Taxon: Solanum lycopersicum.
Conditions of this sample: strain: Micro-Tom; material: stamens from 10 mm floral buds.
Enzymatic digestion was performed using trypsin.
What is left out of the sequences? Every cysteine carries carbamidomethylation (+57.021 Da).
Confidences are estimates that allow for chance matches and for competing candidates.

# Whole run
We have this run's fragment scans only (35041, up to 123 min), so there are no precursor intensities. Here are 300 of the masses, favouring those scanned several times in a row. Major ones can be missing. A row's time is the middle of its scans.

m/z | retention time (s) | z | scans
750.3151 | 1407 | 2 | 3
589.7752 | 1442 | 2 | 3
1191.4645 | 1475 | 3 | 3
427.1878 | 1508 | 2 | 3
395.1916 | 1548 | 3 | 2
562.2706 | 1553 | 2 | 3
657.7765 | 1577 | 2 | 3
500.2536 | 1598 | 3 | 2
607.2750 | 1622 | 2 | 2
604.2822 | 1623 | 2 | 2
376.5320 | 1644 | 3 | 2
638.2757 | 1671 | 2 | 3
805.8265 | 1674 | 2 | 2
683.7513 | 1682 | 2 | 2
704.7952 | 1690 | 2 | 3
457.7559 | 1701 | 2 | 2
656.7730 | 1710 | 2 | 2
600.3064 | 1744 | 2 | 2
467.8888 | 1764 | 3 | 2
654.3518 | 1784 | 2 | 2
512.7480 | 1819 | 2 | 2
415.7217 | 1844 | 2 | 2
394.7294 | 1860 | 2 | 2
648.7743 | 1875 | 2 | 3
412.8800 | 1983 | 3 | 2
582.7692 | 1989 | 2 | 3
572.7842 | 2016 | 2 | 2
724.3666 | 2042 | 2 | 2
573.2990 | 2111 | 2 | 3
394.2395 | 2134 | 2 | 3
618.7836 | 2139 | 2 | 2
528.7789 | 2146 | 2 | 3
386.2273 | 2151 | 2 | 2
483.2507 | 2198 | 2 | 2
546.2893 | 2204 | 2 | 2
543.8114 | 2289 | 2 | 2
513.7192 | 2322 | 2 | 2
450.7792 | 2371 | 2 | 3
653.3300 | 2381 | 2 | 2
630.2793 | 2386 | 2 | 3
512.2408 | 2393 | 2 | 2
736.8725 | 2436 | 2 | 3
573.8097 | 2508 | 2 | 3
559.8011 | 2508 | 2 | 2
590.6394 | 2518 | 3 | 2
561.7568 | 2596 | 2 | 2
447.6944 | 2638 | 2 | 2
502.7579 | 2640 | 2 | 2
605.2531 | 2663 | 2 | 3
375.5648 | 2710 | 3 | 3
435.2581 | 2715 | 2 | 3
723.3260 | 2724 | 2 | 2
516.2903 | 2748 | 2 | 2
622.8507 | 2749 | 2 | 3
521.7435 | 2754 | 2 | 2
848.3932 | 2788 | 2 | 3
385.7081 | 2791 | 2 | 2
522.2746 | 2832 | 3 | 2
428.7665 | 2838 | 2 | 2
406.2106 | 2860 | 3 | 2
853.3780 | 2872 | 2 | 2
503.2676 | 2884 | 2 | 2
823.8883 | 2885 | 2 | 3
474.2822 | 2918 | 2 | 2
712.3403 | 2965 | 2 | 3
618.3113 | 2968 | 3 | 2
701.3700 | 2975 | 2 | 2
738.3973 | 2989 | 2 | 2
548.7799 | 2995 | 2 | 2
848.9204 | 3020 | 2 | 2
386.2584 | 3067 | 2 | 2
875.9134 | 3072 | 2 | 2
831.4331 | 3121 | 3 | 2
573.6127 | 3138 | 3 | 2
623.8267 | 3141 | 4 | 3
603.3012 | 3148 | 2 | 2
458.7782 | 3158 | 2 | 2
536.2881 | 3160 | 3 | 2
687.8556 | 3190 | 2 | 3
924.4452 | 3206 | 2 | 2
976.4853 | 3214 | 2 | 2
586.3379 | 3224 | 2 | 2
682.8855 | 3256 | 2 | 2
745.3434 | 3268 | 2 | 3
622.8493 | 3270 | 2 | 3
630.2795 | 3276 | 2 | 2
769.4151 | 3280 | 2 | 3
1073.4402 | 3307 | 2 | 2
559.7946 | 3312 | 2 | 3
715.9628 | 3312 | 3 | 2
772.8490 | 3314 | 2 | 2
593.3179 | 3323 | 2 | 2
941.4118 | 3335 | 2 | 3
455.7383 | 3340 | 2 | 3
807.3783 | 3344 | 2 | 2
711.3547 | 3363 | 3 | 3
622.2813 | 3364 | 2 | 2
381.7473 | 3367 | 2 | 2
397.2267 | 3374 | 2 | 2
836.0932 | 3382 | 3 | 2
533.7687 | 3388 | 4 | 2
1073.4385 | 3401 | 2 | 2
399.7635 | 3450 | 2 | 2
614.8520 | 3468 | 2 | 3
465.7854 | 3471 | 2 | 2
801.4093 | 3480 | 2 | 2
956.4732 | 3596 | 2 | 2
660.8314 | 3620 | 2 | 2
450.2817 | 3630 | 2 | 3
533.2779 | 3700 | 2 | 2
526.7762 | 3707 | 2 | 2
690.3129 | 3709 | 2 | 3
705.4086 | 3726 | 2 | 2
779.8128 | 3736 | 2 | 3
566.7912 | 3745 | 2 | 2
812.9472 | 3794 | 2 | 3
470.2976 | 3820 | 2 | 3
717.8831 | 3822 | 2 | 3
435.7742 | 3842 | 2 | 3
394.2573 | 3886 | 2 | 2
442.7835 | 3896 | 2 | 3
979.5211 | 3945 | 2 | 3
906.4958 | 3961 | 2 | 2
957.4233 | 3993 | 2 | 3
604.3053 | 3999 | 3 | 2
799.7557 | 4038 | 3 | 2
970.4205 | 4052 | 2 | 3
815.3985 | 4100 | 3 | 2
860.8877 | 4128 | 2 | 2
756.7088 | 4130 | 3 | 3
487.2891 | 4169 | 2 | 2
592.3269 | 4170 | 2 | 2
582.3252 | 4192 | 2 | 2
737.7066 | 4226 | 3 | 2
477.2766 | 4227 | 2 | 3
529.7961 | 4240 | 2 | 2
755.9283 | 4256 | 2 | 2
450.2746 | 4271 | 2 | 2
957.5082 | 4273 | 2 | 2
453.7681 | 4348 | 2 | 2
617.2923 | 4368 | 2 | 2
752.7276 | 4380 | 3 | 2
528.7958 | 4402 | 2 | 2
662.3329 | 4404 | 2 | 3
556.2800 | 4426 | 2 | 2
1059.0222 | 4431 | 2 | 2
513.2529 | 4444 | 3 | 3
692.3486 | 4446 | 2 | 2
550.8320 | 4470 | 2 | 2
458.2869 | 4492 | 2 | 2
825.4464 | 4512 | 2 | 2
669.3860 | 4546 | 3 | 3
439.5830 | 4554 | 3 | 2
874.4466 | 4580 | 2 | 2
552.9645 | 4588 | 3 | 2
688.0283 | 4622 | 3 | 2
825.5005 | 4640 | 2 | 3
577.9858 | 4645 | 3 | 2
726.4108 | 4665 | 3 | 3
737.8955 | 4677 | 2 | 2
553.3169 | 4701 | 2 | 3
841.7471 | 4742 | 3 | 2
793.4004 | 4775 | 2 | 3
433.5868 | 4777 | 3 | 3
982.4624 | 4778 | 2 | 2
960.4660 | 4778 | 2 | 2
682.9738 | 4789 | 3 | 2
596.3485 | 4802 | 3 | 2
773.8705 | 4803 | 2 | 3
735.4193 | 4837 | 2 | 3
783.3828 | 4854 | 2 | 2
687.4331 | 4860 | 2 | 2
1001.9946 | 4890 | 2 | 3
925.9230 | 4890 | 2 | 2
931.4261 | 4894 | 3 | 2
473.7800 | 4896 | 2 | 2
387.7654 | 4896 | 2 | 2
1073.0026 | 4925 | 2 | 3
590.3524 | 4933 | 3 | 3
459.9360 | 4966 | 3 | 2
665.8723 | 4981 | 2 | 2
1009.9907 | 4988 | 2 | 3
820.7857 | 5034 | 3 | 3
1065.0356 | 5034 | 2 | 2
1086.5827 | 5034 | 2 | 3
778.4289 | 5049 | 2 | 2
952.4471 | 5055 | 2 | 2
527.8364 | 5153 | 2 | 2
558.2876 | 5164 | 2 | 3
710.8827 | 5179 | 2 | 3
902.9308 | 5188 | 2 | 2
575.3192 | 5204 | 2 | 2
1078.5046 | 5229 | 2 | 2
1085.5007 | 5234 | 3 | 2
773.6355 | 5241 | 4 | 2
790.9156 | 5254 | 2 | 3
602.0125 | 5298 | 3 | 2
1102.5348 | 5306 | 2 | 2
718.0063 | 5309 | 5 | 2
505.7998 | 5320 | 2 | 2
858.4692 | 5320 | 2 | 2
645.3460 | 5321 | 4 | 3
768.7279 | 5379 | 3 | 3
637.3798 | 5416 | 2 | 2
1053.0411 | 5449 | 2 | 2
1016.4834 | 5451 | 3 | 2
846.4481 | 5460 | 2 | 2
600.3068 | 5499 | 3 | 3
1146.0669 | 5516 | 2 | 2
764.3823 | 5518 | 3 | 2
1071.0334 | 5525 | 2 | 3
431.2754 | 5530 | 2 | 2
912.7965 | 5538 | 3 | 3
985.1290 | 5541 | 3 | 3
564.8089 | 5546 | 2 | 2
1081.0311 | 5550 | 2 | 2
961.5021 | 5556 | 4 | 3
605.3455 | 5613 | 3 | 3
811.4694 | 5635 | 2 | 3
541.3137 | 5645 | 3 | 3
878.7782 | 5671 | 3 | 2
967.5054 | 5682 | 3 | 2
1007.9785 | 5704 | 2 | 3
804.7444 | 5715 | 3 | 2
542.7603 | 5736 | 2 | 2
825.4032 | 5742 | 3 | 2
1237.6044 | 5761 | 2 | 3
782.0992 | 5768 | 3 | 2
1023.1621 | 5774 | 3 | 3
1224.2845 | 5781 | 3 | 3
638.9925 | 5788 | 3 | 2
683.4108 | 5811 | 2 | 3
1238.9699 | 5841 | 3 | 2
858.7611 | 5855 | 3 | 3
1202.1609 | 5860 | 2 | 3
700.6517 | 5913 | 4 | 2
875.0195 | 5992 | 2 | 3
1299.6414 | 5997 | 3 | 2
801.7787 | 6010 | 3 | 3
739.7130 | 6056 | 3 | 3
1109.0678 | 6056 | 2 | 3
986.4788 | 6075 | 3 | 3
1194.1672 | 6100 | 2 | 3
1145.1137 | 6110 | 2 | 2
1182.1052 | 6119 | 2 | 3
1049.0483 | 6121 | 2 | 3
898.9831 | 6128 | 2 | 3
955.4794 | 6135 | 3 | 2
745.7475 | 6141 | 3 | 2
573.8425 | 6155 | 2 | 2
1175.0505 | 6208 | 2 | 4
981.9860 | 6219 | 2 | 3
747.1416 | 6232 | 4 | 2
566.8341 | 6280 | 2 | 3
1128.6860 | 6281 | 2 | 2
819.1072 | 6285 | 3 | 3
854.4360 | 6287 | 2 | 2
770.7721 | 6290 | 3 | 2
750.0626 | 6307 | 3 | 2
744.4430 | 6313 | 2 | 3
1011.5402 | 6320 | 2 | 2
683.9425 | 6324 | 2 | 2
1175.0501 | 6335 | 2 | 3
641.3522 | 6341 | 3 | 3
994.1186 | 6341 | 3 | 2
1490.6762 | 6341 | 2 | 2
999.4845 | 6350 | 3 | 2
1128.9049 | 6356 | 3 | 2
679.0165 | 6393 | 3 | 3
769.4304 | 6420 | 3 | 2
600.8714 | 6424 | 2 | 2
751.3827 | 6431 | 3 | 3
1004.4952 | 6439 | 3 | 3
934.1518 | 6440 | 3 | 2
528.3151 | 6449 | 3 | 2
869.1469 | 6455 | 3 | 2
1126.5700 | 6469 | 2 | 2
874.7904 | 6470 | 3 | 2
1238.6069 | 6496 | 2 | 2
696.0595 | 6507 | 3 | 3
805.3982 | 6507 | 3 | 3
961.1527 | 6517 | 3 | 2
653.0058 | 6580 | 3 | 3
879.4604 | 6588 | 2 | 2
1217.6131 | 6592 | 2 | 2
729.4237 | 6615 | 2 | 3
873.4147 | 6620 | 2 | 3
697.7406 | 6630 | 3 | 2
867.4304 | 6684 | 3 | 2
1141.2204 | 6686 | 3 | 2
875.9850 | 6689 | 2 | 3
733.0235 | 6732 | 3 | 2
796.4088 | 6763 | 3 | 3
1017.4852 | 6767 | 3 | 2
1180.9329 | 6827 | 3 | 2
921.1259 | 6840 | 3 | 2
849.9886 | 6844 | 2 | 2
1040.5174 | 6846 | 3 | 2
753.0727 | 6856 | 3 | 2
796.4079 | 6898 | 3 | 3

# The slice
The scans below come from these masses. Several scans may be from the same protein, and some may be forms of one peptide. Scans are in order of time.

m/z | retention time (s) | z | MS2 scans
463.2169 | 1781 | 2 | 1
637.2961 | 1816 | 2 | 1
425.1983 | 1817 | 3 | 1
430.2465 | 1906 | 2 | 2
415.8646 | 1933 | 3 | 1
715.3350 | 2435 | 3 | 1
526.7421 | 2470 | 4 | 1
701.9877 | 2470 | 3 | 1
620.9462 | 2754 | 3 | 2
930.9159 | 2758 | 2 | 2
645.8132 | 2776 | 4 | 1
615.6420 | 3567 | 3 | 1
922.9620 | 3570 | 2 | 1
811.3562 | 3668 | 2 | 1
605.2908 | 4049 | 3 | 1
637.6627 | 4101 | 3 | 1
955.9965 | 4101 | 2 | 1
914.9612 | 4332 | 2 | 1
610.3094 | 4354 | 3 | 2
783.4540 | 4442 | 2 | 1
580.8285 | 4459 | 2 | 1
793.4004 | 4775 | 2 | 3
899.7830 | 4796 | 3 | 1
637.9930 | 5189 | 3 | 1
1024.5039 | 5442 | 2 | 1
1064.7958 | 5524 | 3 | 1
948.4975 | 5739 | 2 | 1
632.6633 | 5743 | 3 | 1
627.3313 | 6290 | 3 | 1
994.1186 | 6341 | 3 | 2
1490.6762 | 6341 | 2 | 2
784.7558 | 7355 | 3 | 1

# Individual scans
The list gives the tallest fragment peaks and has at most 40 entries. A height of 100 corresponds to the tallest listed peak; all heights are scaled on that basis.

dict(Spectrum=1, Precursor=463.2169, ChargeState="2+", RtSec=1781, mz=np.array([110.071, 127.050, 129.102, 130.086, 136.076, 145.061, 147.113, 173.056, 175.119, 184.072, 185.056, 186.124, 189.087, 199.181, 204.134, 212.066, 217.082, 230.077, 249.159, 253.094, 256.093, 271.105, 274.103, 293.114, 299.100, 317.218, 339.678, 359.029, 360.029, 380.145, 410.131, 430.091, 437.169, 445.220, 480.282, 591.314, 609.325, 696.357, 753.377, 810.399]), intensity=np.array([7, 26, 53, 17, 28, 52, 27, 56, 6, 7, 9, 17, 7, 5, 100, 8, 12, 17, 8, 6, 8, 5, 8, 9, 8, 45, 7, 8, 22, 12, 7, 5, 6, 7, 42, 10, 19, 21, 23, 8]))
Sequence: DGGSEYLGK [firm]
Source protein: a variant or close relative of Enolase (PGH1, P26300)
Fragment annotation: y1-H2O (129.102); y1-NH3 (130.086); Y immonium (136.076); a2 (145.061); y1 (147.113); b2 (173.056); y2-H2O (186.124); internal SE-CO (189.087); y2 (204.134); b3-H2O (212.066); internal SE (217.082); b3 (230.077); internal GSE-H2O (256.093); internal GSE (274.103); internal EY (293.114); b4-H2O (299.100); y3 (317.218); y6-H2O++ (339.678); internal SEY (380.145); internal GSEY (437.169); y4 (480.282); y5-H2O (591.314); y5 (609.325); y6 (696.357); y7 (753.377); y8 (810.399)

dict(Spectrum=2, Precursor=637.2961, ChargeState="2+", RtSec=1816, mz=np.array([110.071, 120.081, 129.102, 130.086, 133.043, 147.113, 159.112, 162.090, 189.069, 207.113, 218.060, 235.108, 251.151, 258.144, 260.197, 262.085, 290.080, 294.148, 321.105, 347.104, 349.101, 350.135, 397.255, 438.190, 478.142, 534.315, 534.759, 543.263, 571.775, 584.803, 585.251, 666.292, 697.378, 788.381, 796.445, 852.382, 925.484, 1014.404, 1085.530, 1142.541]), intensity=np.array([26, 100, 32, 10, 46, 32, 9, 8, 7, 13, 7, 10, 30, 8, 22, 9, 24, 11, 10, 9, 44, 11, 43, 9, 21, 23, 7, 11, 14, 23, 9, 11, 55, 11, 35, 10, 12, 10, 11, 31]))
Sequence: MGCEVYHHLK [firm]
Source protein: Enolase (PGH1, P26300)
Fragment annotation: H immonium (110.071); y1-H2O (129.102); y1-NH3 (130.086); C(cam) immonium (133.043); y1 (147.113); b2 (189.069); internal GC (218.060); internal HL (251.151); y2 (260.197); internal CE-CO (262.085); internal CE (290.080); a3 (321.105); internal GCE (347.104); b3 (349.101); y3 (397.255); internal YHH (438.190); b4 (478.142); y4 (534.315); y8++ (543.263); y9++ (571.775); y5 (697.378); y6 (796.445); y7 (925.484); y8 (1085.530); y9 (1142.541)

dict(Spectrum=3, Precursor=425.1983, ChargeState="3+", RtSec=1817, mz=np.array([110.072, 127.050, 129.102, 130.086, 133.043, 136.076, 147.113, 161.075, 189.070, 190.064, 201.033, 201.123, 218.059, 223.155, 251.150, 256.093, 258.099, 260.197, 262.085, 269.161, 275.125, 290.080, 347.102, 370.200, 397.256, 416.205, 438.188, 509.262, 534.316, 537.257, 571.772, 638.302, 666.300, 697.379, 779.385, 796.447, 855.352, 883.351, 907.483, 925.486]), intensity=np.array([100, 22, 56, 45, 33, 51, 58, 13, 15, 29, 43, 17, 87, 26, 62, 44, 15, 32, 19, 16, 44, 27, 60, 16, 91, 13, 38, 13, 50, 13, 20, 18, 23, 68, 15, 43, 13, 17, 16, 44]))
Same neutral mass as scan 2, in a different charge state and at about the same time. Recurring here: scan 2's y1, y2, y3, y4, y5, y6, y7 and y9++.
Sequence: MGCEVYHHLK [firm]
Source protein: Enolase (PGH1, P26300)
Fragment annotation: H immonium (110.072); y1-H2O (129.102); y1-NH3 (130.086); C(cam) immonium (133.043); Y immonium (136.076); y1 (147.113); a2 (161.075); b2 (189.070); internal GC-CO (190.064); internal GC (218.059); internal HL-CO (223.155); internal HL (251.150); y2 (260.197); internal CE-CO (262.085); internal HH (275.125); internal CE (290.080); internal GCE (347.102); y3 (397.256); internal YHH (438.188); y4 (534.316); internal VYHH (537.257); y9++ (571.772); y5 (697.379); y6 (796.447); y7-H2O (907.483); y7 (925.486)

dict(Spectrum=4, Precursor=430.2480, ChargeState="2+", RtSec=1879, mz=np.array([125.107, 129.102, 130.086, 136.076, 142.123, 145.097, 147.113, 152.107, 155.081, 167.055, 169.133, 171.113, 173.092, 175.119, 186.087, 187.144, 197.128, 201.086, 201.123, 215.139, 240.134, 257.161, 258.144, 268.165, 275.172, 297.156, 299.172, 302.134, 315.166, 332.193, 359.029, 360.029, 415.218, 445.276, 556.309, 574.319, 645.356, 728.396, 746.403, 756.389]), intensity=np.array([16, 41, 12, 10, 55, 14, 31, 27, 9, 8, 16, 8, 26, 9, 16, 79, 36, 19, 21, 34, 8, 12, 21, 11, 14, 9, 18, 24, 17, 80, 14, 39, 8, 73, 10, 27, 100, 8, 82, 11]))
Sequence: LTAEIGQK [firm]
Source protein: a variant or close relative of Enolase (PGH1, P26300)
Fragment annotation: y1-H2O (129.102); y1-NH3 (130.086); internal TA-CO (145.097); y1 (147.113); internal TA-H2O (155.081); internal IG (171.113); internal TA (173.092); internal GQ (186.087); a2 (187.144); b2-H2O (197.128); internal AE (201.086); b2 (215.139); y2-H2O (257.161); y2-NH3 (258.144); b3-H2O (268.165); y2 (275.172); internal IGQ (299.172); internal TAE (302.134); y3-NH3 (315.166); y3 (332.193); b4 (415.218); y4 (445.276); y5-H2O (556.309); y5 (574.319); y6 (645.356); y7-H2O (728.396); y7 (746.403)

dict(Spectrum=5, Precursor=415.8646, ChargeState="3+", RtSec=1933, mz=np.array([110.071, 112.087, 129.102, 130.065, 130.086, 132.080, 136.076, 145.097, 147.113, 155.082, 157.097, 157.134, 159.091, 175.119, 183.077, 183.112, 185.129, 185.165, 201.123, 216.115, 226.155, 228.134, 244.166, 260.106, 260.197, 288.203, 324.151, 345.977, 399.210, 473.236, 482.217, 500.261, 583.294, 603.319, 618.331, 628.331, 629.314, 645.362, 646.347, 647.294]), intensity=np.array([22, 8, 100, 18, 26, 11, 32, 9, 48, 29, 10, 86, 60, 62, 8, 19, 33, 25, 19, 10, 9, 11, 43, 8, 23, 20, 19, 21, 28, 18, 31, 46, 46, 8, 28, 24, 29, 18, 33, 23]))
Sequence: QAGWGVM[Oxidation]TSHR [good]
Source protein: a variant or close relative of Enolase (PGH1, P26300)
Fragment annotation: H immonium (110.071); R-NH3 immonium (112.087); W immonium (159.091); y1 (175.119); b2-NH3 (183.077); y5++ (324.151); y3 (399.210); b5-H2O (482.217); y4 (500.261); y5-CH4SO (583.294); y5 (647.294)

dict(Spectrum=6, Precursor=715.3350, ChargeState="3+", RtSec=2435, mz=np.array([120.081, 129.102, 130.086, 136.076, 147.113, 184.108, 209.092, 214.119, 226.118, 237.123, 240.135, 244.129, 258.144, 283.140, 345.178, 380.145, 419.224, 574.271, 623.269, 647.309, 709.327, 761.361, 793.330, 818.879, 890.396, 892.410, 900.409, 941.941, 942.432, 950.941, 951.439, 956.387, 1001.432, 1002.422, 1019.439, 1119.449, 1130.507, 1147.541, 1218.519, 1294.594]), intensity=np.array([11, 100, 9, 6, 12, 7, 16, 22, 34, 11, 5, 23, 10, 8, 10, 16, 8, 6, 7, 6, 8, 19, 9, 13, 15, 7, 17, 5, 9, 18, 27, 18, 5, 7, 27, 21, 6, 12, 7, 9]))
Sequence: DKTYDLNFKEENNNGSQK [firm]
Source protein: a variant or close relative of Enolase (PGH1, P26300)
Fragment annotation: F immonium (120.081); y1-H2O (129.102); y1-NH3 (130.086); Y immonium (136.076); y1 (147.113); b2-H2O (226.118); b2 (244.129); y2-NH3 (258.144); b3 (345.178); internal TYD (380.145); y4 (419.224); y10++ (574.271); b5 (623.269); y6 (647.309); precursor-H2O+++ (709.327); y7 (761.361); y14++ (818.879); y8 (890.396); y15++ (900.409); y16-H2O++ (941.941); y16-NH3++ (942.432); y16++ (950.941); y16++ 13C (951.439); y9-H2O (1001.432); y9-NH3 (1002.422); y9 (1019.439); y10-NH3 (1130.507); y10 (1147.541); y11 (1294.594)
Probably co-isolated: VNVYYNEASCGR (2+, m/z 716.32): b2 (214.119); y7 (793.330); y8 (956.387); y9 (1119.449); y10 (1218.519)

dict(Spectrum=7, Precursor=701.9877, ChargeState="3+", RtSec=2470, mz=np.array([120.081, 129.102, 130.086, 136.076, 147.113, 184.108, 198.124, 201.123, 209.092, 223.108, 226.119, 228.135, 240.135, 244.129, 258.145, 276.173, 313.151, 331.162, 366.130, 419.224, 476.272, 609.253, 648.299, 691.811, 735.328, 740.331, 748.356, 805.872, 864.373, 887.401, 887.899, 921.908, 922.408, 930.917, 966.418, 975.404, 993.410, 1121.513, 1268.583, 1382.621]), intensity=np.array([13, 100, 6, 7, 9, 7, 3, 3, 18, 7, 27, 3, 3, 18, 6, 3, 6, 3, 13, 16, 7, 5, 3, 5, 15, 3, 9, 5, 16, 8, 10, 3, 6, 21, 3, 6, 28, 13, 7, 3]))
Sequence: DKSYDLNFKEESNDGSQK [firm]
Source protein: Enolase (PGH1, P26300)
Fragment annotation: F immonium (120.081); y1-H2O (129.102); y1-NH3 (130.086); Y immonium (136.076); y1 (147.113); b2-H2O (226.119); internal LN (228.135); b2 (244.129); y2-NH3 (258.145); internal FK (276.173); b3-H2O (313.151); b3 (331.162); internal SYD (366.130); y4 (419.224); b5 (609.253); y6 (648.299); y12++ (691.811); y7 (735.328); y13++ (748.356); y14++ (805.872); y8 (864.373); y15++ (887.401); y15++ 13C (887.899); y16-H2O++ (921.908); y16-NH3++ (922.408); y16++ (930.917); b8-NH3 (966.418); y9-H2O (975.404); y9 (993.410); y10 (1121.513); y11 (1268.583); y12 (1382.621)

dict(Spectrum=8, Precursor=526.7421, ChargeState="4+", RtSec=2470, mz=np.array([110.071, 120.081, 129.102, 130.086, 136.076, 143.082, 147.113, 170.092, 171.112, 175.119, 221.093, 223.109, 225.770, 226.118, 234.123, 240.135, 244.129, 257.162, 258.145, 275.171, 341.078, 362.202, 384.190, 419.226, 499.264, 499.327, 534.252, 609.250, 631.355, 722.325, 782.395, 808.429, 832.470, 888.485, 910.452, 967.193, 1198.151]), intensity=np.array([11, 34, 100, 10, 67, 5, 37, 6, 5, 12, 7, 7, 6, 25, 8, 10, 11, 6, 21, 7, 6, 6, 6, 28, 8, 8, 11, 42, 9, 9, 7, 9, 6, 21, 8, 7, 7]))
The same neutral mass as scan 7, in a different charge state and at about the same time. The peaks in common include scan 7's b2, b5, y1 and y4.
Sequence: DKSYDLNFKEESNDGSQK [good]
Source protein: Enolase (PGH1, P26300)
Fragment annotation: F immonium (120.081); y1-H2O (129.102); y1-NH3 (130.086); Y immonium (136.076); y1 (147.113); b2-H2O (226.118); b2 (244.129); y2-H2O (257.162); y2-NH3 (258.145); y2 (275.171); y3 (362.202); y4 (419.226); y5 (534.252); b5 (609.250); b6 (722.325)

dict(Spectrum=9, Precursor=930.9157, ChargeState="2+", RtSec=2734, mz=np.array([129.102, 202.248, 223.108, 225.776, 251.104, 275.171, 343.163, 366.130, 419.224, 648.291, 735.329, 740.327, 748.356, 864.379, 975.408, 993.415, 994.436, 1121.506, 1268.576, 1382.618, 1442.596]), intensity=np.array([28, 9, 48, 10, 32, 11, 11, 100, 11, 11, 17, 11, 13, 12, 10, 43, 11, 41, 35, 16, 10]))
Compared with scan 8, the neutral mass is about 243.12 Da lighter. Shared peaks include that scan's y2 and y4. Moved by the same mass: scan 8's b5 to 366.130 (b3 here).
Sequence: SYDLNFKEESNDGSQK [firm]
Source protein: Enolase (PGH1, P26300)
Fragment annotation: y1-H2O (129.102); a2 (223.108); b2 (251.104); y2 (275.171); internal DLN (343.163); b3 (366.130); y4 (419.224); y6 (648.291); y7 (735.329); b6 (740.327); y13++ (748.356); y8 (864.379); y9-H2O (975.408); y9 (993.415); y10 (1121.506); y11 (1268.576); y12 (1382.618); b12 (1442.596)

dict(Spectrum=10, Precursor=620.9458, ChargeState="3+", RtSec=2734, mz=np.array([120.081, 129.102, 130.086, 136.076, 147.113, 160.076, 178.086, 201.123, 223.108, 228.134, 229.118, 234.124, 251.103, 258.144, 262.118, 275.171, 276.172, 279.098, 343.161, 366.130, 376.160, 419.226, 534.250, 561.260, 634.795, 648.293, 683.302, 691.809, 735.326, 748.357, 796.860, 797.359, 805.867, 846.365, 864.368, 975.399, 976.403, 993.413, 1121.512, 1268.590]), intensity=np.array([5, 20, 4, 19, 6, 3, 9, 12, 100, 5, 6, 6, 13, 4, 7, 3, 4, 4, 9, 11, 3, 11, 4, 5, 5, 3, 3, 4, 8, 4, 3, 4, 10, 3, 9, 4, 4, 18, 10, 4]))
Same neutral mass as scan 9, in a different charge state and at about the same time. Shared peaks include that scan's y4, y6, y7, y8, y9, y10, y11 and y13++.
Sequence: SYDLNFKEESNDGSQK [firm]
Source protein: Enolase (PGH1, P26300)
Fragment annotation: F immonium (120.081); y1-H2O (129.102); y1-NH3 (130.086); Y immonium (136.076); y1 (147.113); internal DL-CO (201.123); a2 (223.108); internal LN (228.134); internal DL (229.118); internal NF-CO (234.124); b2 (251.103); y2-NH3 (258.144); internal NF (262.118); y2 (275.171); internal FK (276.172); internal YD (279.098); internal DLN (343.161); b3 (366.130); y4 (419.226); y5 (534.250); y10++ (561.260); y11++ (634.795); y6 (648.293); y12-NH3++ (683.302); y12++ (691.809); y7 (735.326); y13++ (748.357); y14-H2O++ (796.860); y14-NH3++ (797.359); y14++ (805.867); y8-H2O (846.365); y8 (864.368); y9-H2O (975.399); y9-H2O 13C (976.403); y9 (993.413); y10 (1121.512); y11 (1268.590)

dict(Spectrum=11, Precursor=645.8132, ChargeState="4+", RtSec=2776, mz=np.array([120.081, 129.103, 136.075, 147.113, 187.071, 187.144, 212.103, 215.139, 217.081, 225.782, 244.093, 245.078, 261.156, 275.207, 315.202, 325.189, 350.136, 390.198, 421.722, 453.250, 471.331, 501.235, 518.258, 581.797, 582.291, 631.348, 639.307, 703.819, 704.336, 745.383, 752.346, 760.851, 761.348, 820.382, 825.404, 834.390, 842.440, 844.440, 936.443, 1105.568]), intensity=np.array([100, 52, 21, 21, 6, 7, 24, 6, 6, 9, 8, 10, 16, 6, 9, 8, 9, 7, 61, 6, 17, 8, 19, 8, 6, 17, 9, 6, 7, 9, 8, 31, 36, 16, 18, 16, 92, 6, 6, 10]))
Sequence: KKYGQDATNVGDEGGFAPNIQENK [firm]
Source protein: Enolase (PGH1, P26300)
Fragment annotation: F immonium (120.081); b2++ (129.103); Y immonium (136.075); y1 (147.113); internal DA (187.071); internal PN (212.103); internal DE-CO (217.081); internal QD (244.093); internal DE (245.078); y2 (261.156); internal PNI (325.189); y3 (390.198); y7++ (421.722); y4-NH3 (501.235); y4 (518.258); b11++ (581.797); internal PNIQE (582.291); y5 (631.348); b12++ (639.307); y6 (745.383); b15-NH3++ (752.346); b15++ (760.851); b15++ 13C (761.348); y7-NH3 (825.404); b16++ (834.390); y7 (842.440); b10 (1105.568)

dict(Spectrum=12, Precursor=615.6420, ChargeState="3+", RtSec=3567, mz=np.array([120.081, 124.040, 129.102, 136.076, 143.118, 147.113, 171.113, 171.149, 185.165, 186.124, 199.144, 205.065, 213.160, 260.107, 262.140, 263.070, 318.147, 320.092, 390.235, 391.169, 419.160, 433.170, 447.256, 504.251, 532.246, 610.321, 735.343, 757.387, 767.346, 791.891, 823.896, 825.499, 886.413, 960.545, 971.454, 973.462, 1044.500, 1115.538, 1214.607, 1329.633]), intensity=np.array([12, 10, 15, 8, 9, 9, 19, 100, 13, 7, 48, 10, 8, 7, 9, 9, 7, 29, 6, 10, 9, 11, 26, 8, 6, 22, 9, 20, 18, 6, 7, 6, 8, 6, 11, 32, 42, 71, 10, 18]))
Sequence: VVIGM[Oxidation]DVAASEFYGKDK [firm]
Source protein: Enolase (PGH1, P26300)
Fragment annotation: F immonium (120.081); y1-H2O (129.102); Y immonium (136.076); internal IG-CO (143.118); y1 (147.113); internal IG (171.113); a2 (171.149); internal VI-CO (185.165); internal GK (186.124); b2 (199.144); internal GM[Oxidation] (205.065); internal VI (213.160); y2 (262.140); internal M[Oxidation]D (263.070); internal IGM[Oxidation] (318.147); internal GM[Oxidation]D (320.092); y3 (390.235); internal GM[Oxidation]DV (419.160); y4 (447.256); y5 (610.321); y6 (757.387); y14++ (767.346); y15-CH4SO++ (791.891); y15++ (823.896); y8 (973.462); y9 (1044.500); y10 (1115.538); y11 (1214.607); y12 (1329.633)

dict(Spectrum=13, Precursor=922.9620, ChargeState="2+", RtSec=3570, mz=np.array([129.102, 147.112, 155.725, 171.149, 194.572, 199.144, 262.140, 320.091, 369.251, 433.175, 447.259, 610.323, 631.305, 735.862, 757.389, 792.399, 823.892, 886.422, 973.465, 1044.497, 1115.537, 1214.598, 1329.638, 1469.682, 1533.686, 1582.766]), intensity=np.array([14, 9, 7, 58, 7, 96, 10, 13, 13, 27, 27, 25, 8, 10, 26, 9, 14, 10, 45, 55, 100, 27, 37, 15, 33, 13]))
Same neutral mass as scan 12, at another charge and at about the same time. The peaks in common include that scan's y5, y6, y8, y9, y10, y11, y12 and y15++.
Sequence: VVIGM[Oxidation]DVAASEFYGKDK [firm]
Source protein: Enolase (PGH1, P26300)
Fragment annotation: y1-H2O (129.102); y1 (147.112); a2 (171.149); b2 (199.144); y2 (262.140); internal GM[Oxidation]D (320.091); b4 (369.251); internal IGM[Oxidation]D (433.175); y4 (447.259); y5 (610.323); b6 (631.305); y6 (757.389); b15++ (792.399); y15++ (823.892); y7 (886.422); y8 (973.465); y9 (1044.497); y10 (1115.537); y11 (1214.598); y12 (1329.638); y14 (1533.686); y15-CH4SO (1582.766)

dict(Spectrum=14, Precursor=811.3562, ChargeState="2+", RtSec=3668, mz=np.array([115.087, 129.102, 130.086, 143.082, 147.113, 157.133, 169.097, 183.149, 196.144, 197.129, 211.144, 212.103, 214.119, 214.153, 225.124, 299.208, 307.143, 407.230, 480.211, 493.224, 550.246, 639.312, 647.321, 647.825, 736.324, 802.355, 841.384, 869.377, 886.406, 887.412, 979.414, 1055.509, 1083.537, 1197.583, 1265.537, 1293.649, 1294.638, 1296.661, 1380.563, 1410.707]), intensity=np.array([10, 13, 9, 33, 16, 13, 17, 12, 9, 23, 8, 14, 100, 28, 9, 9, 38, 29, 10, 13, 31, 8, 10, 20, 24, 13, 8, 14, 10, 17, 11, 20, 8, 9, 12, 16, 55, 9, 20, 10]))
Sequence: QLDGTQNEWGWCK [firm]
Source protein: Enolase (PGH1, P26300)
Fragment annotation: y1-H2O (129.102); y1-NH3 (130.086); y1 (147.113); a2 (214.153); b2-NH3 (225.124); y2 (307.143); y3 (493.224); y4 (550.246); y5 (736.324); precursor-H2O++ (802.355); y7 (979.414); y10 (1265.537); y11 (1380.563)

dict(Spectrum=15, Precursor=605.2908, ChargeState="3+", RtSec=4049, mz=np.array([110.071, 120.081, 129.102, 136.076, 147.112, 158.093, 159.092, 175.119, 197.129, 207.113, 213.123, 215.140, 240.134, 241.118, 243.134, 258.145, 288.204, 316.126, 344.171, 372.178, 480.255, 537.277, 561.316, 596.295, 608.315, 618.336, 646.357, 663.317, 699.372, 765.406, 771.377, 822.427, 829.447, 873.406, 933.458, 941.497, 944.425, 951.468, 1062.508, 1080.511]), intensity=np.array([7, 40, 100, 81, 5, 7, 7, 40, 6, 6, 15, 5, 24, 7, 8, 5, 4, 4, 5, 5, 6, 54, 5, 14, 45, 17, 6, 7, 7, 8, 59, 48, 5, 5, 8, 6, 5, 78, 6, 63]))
Sequence: IEEELGSDAVYAGASFR [firm]
Source protein: a variant or close relative of Enolase (PGH1, P26300)
Fragment annotation: F immonium (120.081); Y immonium (136.076); y1-NH3 (158.093); y1 (175.119); a2 (215.140); internal LGS-H2O (240.134); b2 (243.134); internal LGS (258.145); b3 (372.178); y4 (480.255); y5 (537.277); b5-H2O (596.295); y6 (608.315); y7 (771.377); y9 (941.497); b9 (944.425)

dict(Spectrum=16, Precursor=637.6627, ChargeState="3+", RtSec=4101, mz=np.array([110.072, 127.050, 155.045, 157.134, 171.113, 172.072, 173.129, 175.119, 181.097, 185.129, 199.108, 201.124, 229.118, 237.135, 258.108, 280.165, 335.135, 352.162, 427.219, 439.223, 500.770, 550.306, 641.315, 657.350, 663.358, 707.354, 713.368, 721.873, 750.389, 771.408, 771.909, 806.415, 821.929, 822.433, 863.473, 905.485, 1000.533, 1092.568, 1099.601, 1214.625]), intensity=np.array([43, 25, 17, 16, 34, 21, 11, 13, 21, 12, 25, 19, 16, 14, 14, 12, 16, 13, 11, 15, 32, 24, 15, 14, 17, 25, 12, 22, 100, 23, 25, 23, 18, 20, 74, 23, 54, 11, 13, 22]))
Sequence: GNPTVEVDVHISNGVFAR [firm]
Source protein: Enolase (PGH1, P26300)
Fragment annotation: H immonium (110.072); b2-NH3 (155.045); internal PT-CO (171.113); b2 (172.072); internal TV-CO (173.129); y1 (175.119); internal PT-H2O (181.097); internal PT (199.108); internal TV (201.124); internal VE (229.118); internal VH (237.135); b4-H2O (352.162); internal PTVE (427.219); y9++ (500.770); y10++ (550.306); internal PTVEVD (641.315); y12++ (657.350); y6 (663.358); y13++ (721.873); y7 (750.389); y14++ (771.408); y14++ 13C (771.909); y15++ (821.929); y15++ 13C (822.433); y8 (863.473); y9 (1000.533); y10 (1099.601); y11 (1214.625)

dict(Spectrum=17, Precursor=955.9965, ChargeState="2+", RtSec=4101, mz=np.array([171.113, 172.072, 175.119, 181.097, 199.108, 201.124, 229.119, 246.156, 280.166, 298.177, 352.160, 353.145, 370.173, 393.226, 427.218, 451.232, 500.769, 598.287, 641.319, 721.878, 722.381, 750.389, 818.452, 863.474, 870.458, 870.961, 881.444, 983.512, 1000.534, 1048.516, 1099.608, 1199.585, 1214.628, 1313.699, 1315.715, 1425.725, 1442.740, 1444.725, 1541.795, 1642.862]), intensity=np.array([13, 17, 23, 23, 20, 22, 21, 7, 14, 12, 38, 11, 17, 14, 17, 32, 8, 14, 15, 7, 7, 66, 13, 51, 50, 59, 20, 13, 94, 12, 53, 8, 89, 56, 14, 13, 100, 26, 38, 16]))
Same neutral mass as scan 16, in a different charge state and at about the same time. The peaks in common include that scan's y1, y7, y8, y9, y9++, y10, y11 and y13++.
Sequence: GNPTVEVDVHISNGVFAR [good]
Source protein: Enolase (PGH1, P26300)
Fragment annotation: internal PT-CO (171.113); b2 (172.072); y1 (175.119); internal PT-H2O (181.097); internal PT (199.108); internal TV (201.124); internal VE (229.119); y2 (246.156); internal PTV-H2O (280.166); internal PTV (298.177); b4-H2O (352.160); b4-NH3 (353.145); b4 (370.173); y3 (393.226); internal PTVE (427.218); b5-H2O (451.232); y9++ (500.769); b6 (598.287); internal PTVEVD (641.319); y13++ (721.878); y13++ 13C (722.381); y7 (750.389); y8 (863.474); y16++ (870.458); y16++ 13C (870.961); y9-NH3 (983.512); y9 (1000.534); b10 (1048.516); y10 (1099.608); y11 (1214.628); y12 (1313.699); y13-NH3 (1425.725); y13 (1442.740); y14 (1541.795); y15 (1642.862)

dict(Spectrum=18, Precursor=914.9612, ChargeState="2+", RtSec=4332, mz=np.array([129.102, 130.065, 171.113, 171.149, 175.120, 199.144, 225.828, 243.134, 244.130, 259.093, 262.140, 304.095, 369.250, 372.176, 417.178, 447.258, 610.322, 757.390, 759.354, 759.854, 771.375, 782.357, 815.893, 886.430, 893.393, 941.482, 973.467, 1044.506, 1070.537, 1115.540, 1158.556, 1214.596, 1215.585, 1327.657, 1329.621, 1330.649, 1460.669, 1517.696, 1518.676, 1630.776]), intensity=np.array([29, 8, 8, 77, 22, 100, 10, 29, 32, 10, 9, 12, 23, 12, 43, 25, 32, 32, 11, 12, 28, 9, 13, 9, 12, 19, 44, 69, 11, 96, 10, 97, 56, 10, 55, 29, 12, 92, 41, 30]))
Relative to scan 12, this peptide measures about 16.00 Da lighter. Shared peaks include scan 12's y4, y5, y6, y8, y9, y10, y11 and y12. Shifted by that mass, divided by the ion's charge: that scan's y14++ to 759.354, y15++ to 815.893.
Sequence: VVIGMDVAASEFYGKDK [firm]
Source protein: Enolase (PGH1, P26300)
Fragment annotation: y1-H2O (129.102); internal IG (171.113); a2 (171.149); b2 (199.144); y2-H2O (244.130); y2 (262.140); internal GMD (304.095); b4 (369.250); internal IGMD (417.178); y4 (447.258); y5 (610.322); y6 (757.390); y14++ (759.354); y14++ 13C (759.854); y15++ (815.893); y7 (886.430); y8 (973.467); y9 (1044.506); y10 (1115.540); y11 (1214.596); y12 (1329.621); y13 (1460.669); y14 (1517.696); y15 (1630.776)

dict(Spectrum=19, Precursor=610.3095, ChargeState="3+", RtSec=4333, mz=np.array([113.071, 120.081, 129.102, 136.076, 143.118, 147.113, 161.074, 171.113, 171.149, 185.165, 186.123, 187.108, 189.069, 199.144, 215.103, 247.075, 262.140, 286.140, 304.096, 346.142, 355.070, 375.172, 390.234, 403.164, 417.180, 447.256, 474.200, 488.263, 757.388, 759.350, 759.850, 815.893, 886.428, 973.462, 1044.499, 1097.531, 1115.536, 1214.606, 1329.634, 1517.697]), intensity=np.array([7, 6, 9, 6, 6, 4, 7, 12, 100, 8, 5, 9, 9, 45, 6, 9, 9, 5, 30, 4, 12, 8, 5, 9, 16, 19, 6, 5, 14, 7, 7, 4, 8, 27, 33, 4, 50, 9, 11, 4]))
The same neutral mass as scan 18, in a different charge state and at about the same time. Shared peaks include scan 18's y8, y9, y10, y11, y12, y14, y14++ and y15++.
Sequence: VVIGMDVAASEFYGKDK [firm]
Source protein: Enolase (PGH1, P26300)
Fragment annotation: F immonium (120.081); y1-H2O (129.102); Y immonium (136.076); internal IG-CO (143.118); y1 (147.113); internal GM-CO (161.074); internal IG (171.113); a2 (171.149); internal GK (186.123); y3-NH3++ (187.108); internal GM (189.069); b2 (199.144); internal DV (215.103); internal MD (247.075); y2 (262.140); internal DVA (286.140); internal GMD (304.096); internal MDV (346.142); y3 (390.234); internal GMDV (403.164); internal IGMD (417.180); y4 (447.256); y6 (757.388); y14++ (759.350); y14++ 13C (759.850); y15++ (815.893); y7 (886.428); y8 (973.462); y9 (1044.499); y10-H2O (1097.531); y10 (1115.536); y11 (1214.606); y12 (1329.634); y14 (1517.697)

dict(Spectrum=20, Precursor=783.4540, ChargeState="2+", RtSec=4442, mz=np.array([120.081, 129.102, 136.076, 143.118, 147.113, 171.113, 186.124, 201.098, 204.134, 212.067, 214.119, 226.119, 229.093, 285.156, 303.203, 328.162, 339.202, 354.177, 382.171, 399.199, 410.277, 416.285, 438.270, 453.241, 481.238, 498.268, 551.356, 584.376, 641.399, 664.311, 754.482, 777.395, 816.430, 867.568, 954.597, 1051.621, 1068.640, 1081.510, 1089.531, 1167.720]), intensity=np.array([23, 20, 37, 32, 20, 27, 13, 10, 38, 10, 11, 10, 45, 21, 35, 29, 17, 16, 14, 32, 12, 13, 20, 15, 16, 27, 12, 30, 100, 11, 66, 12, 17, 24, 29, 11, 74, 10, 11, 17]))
Sequence: AVNNVNSIIGPALVGK [firm]
Source protein: Enolase (PGH1, P26300)
Fragment annotation: y1-H2O (129.102); a2 (143.118); y1 (147.113); b2 (171.113); y2-H2O (186.124); internal NN-CO (201.098); y2 (204.134); internal VN (214.119); internal GPA (226.119); internal NN (229.093); b3 (285.156); y3 (303.203); internal VNN (328.162); internal IGPA (339.202); b4-NH3 (382.171); b4 (399.199); y4 (416.285); internal PALVG (438.270); b5-NH3 (481.238); b5 (498.268); y6 (584.376); y7 (641.399); y8 (754.482); y9 (867.568); y10 (954.597); y11-NH3 (1051.621); y11 (1068.640); y12 (1167.720)

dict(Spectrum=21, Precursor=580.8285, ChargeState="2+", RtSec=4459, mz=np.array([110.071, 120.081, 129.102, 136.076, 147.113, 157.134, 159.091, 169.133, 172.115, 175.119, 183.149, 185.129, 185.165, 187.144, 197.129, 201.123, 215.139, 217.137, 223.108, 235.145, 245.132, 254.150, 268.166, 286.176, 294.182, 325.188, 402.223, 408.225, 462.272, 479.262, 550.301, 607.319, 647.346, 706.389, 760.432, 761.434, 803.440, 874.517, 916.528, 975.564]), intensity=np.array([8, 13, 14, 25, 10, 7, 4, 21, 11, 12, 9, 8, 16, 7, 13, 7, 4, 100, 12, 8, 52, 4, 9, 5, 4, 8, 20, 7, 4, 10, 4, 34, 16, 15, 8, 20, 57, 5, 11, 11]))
Sequence: MILPVGAANFK [firm]
Source protein: Enolase (PGH1, P26300)
Fragment annotation: F immonium (120.081); y1-H2O (129.102); y1 (147.113); internal PV-CO (169.133); internal PV (197.129); a2 (217.137); b2 (245.132); internal PVG (254.150); y2 (294.182); internal PVGA (325.188); y8++ (402.223); y3 (408.225); y4 (479.262); y5 (550.301); y6 (607.319); y7 (706.389); y8 (803.440); y9 (916.528)

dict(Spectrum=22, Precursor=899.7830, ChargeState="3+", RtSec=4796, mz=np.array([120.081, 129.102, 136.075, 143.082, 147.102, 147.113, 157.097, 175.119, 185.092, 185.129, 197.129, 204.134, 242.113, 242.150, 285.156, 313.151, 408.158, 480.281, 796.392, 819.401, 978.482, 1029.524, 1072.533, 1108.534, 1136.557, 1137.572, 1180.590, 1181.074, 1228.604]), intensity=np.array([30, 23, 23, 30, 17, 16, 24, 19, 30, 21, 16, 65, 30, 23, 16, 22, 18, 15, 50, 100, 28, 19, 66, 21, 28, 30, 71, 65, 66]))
Sequence: AAVPSGASTGIYEALELRDGGSDYLGK [good]
Source protein: Enolase (PGH1, P26300)
Fragment annotation: y1-H2O (129.102); Y immonium (136.075); b2 (143.082); y1 (147.113); internal PS-CO (157.097); internal PS (185.092); internal AL (185.129); internal VP (197.129); y2 (204.134); internal PSG (242.113); b3 (242.150); internal PSGA (313.151); y4 (480.281); y24+++ (819.401); y18++ (978.482); y20++ (1072.533); y22++ (1136.557); y11 (1180.590); y24++ (1228.604)

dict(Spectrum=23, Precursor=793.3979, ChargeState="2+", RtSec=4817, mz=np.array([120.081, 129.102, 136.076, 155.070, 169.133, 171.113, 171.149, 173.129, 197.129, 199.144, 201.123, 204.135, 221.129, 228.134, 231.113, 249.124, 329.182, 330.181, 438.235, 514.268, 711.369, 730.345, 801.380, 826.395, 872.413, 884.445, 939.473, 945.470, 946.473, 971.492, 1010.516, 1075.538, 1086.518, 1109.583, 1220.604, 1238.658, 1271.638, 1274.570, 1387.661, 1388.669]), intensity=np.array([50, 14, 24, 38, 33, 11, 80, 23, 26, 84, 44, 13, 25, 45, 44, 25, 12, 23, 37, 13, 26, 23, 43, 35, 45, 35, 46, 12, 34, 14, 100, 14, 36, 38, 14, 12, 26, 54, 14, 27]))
Compared with scan 19, the neutral mass is about 243.13 Da lighter. Recurring here: scan 19's b2. Moved by the same mass: scan 19's y4 to 204.135 (y2 here), y6 to 514.268 (y4 here), y8 to 730.345 (y6 here), y9 to 801.380 (y7 here), y10 to 872.413 (y8 here).
Sequence: VVIGMDVAASEFYGK [firm]
Source protein: Enolase (PGH1, P26300)
Fragment annotation: F immonium (120.081); y1-H2O (129.102); Y immonium (136.076); a2 (171.149); b2 (199.144); y2 (204.135); internal VAAS (329.182); y4 (514.268); y6 (730.345); y7 (801.380); y8 (872.413); y9 (971.492); y10 (1086.518); y12 (1274.570); y13 (1387.661)
Probably co-isolated: FTVQVALDSSVGSFK (2+, m/z 792.92): b2 (249.124); y4 (438.235); y7 (711.369); y8 (826.395); y10 (1010.516); y11 (1109.583)

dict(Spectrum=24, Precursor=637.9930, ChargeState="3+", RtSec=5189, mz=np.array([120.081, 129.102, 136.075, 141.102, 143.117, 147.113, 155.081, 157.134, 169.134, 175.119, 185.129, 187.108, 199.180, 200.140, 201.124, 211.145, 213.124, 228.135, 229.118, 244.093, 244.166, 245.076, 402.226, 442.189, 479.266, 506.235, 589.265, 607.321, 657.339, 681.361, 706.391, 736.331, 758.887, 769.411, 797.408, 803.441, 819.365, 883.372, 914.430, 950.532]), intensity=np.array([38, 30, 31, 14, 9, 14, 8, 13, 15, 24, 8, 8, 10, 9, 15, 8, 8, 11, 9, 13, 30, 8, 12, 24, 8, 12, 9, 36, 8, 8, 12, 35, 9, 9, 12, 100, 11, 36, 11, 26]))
Against scan 21, the neutral mass is about 751.31 Da heavier. The peaks in common include that scan's y1, y4, y6, y7, y8 and y8++.
Sequence: LAM[Oxidation]QEFM[Oxidation]ILPVGAANFK [firm]
Source protein: Enolase (PGH1, P26300)
Fragment annotation: F immonium (120.081); y1-H2O (129.102); y1 (147.113); a2 (157.134); b2 (185.129); internal LP (211.145); internal VGA (228.135); y8++ (402.226); y4 (479.266); b5 (589.265); y6 (607.321); y7 (706.391); b6 (736.331); y8 (803.441); b7 (883.372)

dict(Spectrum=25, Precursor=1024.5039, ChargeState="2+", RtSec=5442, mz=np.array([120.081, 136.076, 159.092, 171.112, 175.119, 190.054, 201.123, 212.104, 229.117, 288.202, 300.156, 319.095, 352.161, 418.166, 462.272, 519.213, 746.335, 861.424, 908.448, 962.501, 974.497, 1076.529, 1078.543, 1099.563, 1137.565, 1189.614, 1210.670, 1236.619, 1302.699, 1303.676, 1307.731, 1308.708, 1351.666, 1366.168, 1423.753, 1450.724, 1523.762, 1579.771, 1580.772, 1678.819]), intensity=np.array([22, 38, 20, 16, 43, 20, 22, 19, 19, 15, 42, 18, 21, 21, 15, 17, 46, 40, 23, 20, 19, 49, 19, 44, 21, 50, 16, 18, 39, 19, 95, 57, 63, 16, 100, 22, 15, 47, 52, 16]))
Sequence: GNPTVEVDVYLSNGLWER [firm]
Source protein: a variant or close relative of Enolase (PGH1, P26300)
Fragment annotation: Y immonium (136.076); W immonium (159.092); y1 (175.119); b4-H2O (352.161); y7 (861.424); y8 (974.497); y9 (1137.565); y10 (1236.619); y11 (1351.666); y12 (1450.724); y13 (1579.771); y13 13C (1580.772); y14 (1678.819)

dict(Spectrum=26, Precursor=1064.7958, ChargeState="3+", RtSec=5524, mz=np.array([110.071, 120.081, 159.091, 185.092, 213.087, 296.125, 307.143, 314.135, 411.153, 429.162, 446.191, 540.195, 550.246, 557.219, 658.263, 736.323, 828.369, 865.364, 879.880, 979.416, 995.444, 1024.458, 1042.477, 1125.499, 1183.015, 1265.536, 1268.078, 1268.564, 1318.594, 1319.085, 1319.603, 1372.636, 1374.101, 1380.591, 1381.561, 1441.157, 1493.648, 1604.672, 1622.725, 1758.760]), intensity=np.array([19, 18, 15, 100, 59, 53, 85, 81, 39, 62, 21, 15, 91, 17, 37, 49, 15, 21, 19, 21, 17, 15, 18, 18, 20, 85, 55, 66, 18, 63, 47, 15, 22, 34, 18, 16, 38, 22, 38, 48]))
Relative to scan 14, this peptide measures about 1570.67 Da heavier. Recurring here: scan 14's y2, y4, y5, y7 and y10.
Sequence: DPTDQTGLDNFMVHQLDGTQNEWGWCK [firm]
Source protein: Enolase (PGH1, P26300)
Fragment annotation: H immonium (110.071); F immonium (120.081); W immonium (159.091); a2 (185.092); b2 (213.087); b3-H2O (296.125); y2 (307.143); b3 (314.135); b4-H2O (411.153); b4 (429.162); internal TDQT (446.191); b5-NH3 (540.195); y4 (550.246); b5 (557.219); b6 (658.263); y5 (736.323); b8 (828.369); y6 (865.364); y14++ (879.880); y7 (979.416); y18++ (1125.499); y19++ (1183.015); y10 (1265.536); y21++ (1268.078); y22++ (1318.594); y23-NH3++ (1374.101); y12 (1493.648); y13-NH3 (1604.672); y14 (1758.760)

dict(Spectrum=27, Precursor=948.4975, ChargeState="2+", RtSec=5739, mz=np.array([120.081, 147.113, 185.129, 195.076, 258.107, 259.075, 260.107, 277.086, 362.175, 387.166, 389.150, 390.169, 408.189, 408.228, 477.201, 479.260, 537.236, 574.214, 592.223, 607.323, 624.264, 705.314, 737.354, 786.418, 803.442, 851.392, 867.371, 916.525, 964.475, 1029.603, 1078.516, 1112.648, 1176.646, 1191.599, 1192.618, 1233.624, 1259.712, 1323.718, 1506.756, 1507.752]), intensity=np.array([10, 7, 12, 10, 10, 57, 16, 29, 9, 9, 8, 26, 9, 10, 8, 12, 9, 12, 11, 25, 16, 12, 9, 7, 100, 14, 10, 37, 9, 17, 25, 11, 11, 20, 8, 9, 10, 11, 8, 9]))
Relative to scan 24, the neutral mass is about 15.98 Da lighter. The peaks in common include scan 24's b2, y1, y4, y6 and y8.
Sequence: LAMQEFM[Oxidation]ILPVGAANFK [good]
Source protein: Enolase (PGH1, P26300)
Fragment annotation: F immonium (120.081); y1 (147.113); b2 (185.129); internal QE (258.107); internal MQ (260.107); internal MQE (389.150); y3 (408.228); y4 (479.260); internal EFM[Oxidation]I (537.236); y6 (607.323); y8-NH3 (786.418); y8 (803.442); b7 (867.371); y9 (916.525); y10 (1029.603); y11-CH4SO (1112.648); y11 (1176.646); y12-CH4SO (1259.712); y12 (1323.718)

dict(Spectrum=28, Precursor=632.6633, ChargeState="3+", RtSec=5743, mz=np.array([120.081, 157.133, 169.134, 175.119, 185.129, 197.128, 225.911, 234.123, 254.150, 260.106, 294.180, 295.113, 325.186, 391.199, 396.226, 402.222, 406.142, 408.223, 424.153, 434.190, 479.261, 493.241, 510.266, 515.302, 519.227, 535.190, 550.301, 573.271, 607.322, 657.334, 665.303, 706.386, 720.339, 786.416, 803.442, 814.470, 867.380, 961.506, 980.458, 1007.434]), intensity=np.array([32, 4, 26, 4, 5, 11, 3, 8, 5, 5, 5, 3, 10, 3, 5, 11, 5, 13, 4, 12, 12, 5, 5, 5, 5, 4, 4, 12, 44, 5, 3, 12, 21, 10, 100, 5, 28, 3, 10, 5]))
The same neutral mass as scan 27, in a different charge state and at about the same time. Recurring here: scan 27's b2, b7, y3, y4, y6 and y8.
Sequence: LAMQEFM[Oxidation]ILPVGAANFK [firm]
Source protein: Enolase (PGH1, P26300)
Fragment annotation: F immonium (120.081); a2 (157.133); internal PV-CO (169.134); b2 (185.129); internal PV (197.128); internal PVG (254.150); internal MQ (260.106); y2 (294.180); internal FM[Oxidation] (295.113); internal PVGA (325.186); y3-NH3 (391.199); internal PVGAA (396.226); y8++ (402.222); internal EFM[Oxidation]-H2O (406.142); y3 (408.223); internal EFM[Oxidation] (424.153); y4 (479.261); internal PVGAAN (510.266); y10++ (515.302); y5 (550.301); b5 (573.271); y6 (607.322); y7 (706.386); b6 (720.339); y8-NH3 (786.416); y8 (803.442); b7 (867.380); b8 (980.458)

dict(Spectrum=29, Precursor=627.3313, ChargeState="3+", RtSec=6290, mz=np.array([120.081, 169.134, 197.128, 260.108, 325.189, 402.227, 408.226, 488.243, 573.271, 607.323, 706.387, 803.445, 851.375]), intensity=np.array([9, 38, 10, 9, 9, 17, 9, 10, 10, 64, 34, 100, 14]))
Compared with scan 28, this peptide measures about 16.00 Da lighter. The peaks in common include that scan's b5, y3, y6, y7, y8 and y8++. Moved by the same mass: scan 28's b7 to 851.375.
Sequence: LAMQEFMILPVGAANFK [good]
Source protein: Enolase (PGH1, P26300)
Fragment annotation: F immonium (120.081); internal PV-CO (169.134); internal PV (197.128); internal MQ (260.108); internal PVGA (325.189); y8++ (402.227); y3 (408.226); b5 (573.271); y6 (607.323); y7 (706.387); y8 (803.445); b7 (851.375)

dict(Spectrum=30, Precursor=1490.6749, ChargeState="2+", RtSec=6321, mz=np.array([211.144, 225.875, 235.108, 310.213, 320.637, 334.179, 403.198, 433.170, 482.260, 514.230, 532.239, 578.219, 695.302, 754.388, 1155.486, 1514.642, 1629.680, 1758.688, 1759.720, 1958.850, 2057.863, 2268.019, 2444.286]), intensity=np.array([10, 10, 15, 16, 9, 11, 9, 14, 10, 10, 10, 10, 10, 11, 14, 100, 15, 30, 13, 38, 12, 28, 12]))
Sequence: SFVSEYPIVSIEDPFDQDDWETYAK [good]
Source protein: Enolase (PGH1, P26300)
Fragment annotation: internal PI (211.144); b2 (235.108); internal PIV (310.213); b3 (334.179); b4-H2O (403.198); y4 (482.260); b5-H2O (532.239); b6-H2O (695.302); y9 (1155.486); y12 (1514.642); y13 (1629.680); y14 (1758.688); y16 (1958.850); y17 (2057.863); y19 (2268.019)

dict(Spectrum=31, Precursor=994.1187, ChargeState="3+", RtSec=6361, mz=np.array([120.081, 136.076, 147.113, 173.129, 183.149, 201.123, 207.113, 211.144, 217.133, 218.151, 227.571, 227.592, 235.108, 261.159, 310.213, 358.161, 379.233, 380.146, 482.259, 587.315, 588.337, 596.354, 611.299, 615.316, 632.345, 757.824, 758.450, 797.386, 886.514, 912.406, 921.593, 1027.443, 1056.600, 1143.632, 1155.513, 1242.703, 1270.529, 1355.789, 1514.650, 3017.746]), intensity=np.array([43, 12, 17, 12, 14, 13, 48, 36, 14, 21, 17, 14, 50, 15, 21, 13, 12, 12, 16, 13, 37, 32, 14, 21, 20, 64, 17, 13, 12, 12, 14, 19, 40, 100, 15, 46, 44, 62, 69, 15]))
The same neutral mass as scan 30, at another charge. Recurring here: that scan's b2, y4 and y12.
Sequence: SFVSEYPIVSIEDPFDQDDWETYAK [good]
Source protein: Enolase (PGH1, P26300)
Fragment annotation: F immonium (120.081); Y immonium (136.076); y1 (147.113); internal PI-CO (183.149); y2-NH3 (201.123); a2 (207.113); internal PI (211.144); y2 (218.151); b2 (235.108); internal PIV (310.213); internal IED (358.161); internal SEY (380.146); y4 (482.259); y5 (611.299); y12++ (757.824); y6 (797.386); y7 (912.406); y8 (1027.443); y9 (1155.513); y10 (1270.529); y12 (1514.650)
Probably co-isolated: LFASNVLVSGIQGLGAEIAK (2+, m/z 994.06): b2 (261.159); y6 (588.337); b6 (632.345); y13 (1242.703); y14 (1355.789)

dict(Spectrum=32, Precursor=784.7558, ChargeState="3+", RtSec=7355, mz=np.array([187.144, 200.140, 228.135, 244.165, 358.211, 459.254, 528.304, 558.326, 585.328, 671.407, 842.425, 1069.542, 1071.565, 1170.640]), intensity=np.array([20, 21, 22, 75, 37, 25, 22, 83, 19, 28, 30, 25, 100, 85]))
Sequence: LTAEIGEQVQIVGDDLLVTNPK [good]
Source protein: Enolase (PGH1, P26300)
Fragment annotation: a2 (187.144); internal QV-CO (200.140); internal QV (228.135); y2 (244.165); y3 (358.211); y4 (459.254); b5 (528.304); y5 (558.326); b6 (585.328); y6 (671.407); b8 (842.425); b10 (1069.542); y10 (1071.565); y11 (1170.640)

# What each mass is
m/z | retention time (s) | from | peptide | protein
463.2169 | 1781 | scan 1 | DGGSEYLGK | a variant or close relative of PGH1
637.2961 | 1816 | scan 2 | MGCEVYHHLK | PGH1
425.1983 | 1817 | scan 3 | MGCEVYHHLK | PGH1
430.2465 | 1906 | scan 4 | LTAEIGQK | a variant or close relative of PGH1
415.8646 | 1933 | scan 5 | QAGWGVM[Oxidation]TSHR | a variant or close relative of PGH1
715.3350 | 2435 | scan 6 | DKTYDLNFKEENNNGSQK | a variant or close relative of PGH1
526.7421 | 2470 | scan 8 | DKSYDLNFKEESNDGSQK | PGH1
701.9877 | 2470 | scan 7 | DKSYDLNFKEESNDGSQK | PGH1
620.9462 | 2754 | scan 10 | SYDLNFKEESNDGSQK | PGH1
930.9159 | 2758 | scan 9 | SYDLNFKEESNDGSQK | PGH1
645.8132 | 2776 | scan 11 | KKYGQDATNVGDEGGFAPNIQENK | PGH1
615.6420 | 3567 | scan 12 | VVIGM[Oxidation]DVAASEFYGKDK | PGH1
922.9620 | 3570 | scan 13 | VVIGM[Oxidation]DVAASEFYGKDK | PGH1
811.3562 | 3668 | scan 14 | QLDGTQNEWGWCK | PGH1
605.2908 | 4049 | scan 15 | IEEELGSDAVYAGASFR | a variant or close relative of PGH1
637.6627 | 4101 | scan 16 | GNPTVEVDVHISNGVFAR | PGH1
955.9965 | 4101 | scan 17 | GNPTVEVDVHISNGVFAR | PGH1
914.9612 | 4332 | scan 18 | VVIGMDVAASEFYGKDK | PGH1
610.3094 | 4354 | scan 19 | VVIGMDVAASEFYGKDK | PGH1
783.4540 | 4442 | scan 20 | AVNNVNSIIGPALVGK | PGH1
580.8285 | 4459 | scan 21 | MILPVGAANFK | PGH1
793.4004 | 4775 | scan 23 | VVIGMDVAASEFYGK | PGH1
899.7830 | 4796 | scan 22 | AAVPSGASTGIYEALELRDGGSDYLGK | PGH1
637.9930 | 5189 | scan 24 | LAM[Oxidation]QEFM[Oxidation]ILPVGAANFK | PGH1
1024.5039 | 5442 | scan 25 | GNPTVEVDVYLSNGLWER | a variant or close relative of PGH1
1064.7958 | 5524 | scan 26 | DPTDQTGLDNFMVHQLDGTQNEWGWCK | PGH1
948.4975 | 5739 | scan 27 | LAMQEFM[Oxidation]ILPVGAANFK | PGH1
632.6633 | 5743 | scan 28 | LAMQEFM[Oxidation]ILPVGAANFK | PGH1
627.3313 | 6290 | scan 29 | LAMQEFMILPVGAANFK | PGH1
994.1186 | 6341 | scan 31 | SFVSEYPIVSIEDPFDQDDWETYAK | PGH1
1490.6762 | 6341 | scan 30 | SFVSEYPIVSIEDPFDQDDWETYAK | PGH1
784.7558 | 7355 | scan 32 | LTAEIGEQVQIVGDDLLVTNPK | PGH1

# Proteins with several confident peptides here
- Scans 1, 2, 3, 4, 5, 6, 7, 8, 9, 10, 11, 12, 13, 14, 15, 16, 17, 18, 19, 20, 21, 22, 23, 24, 25, 26, 27, 28, 29, 30, 31 and 32: 21 peptides of Enolase (PGH1, P26300) or of its close relatives.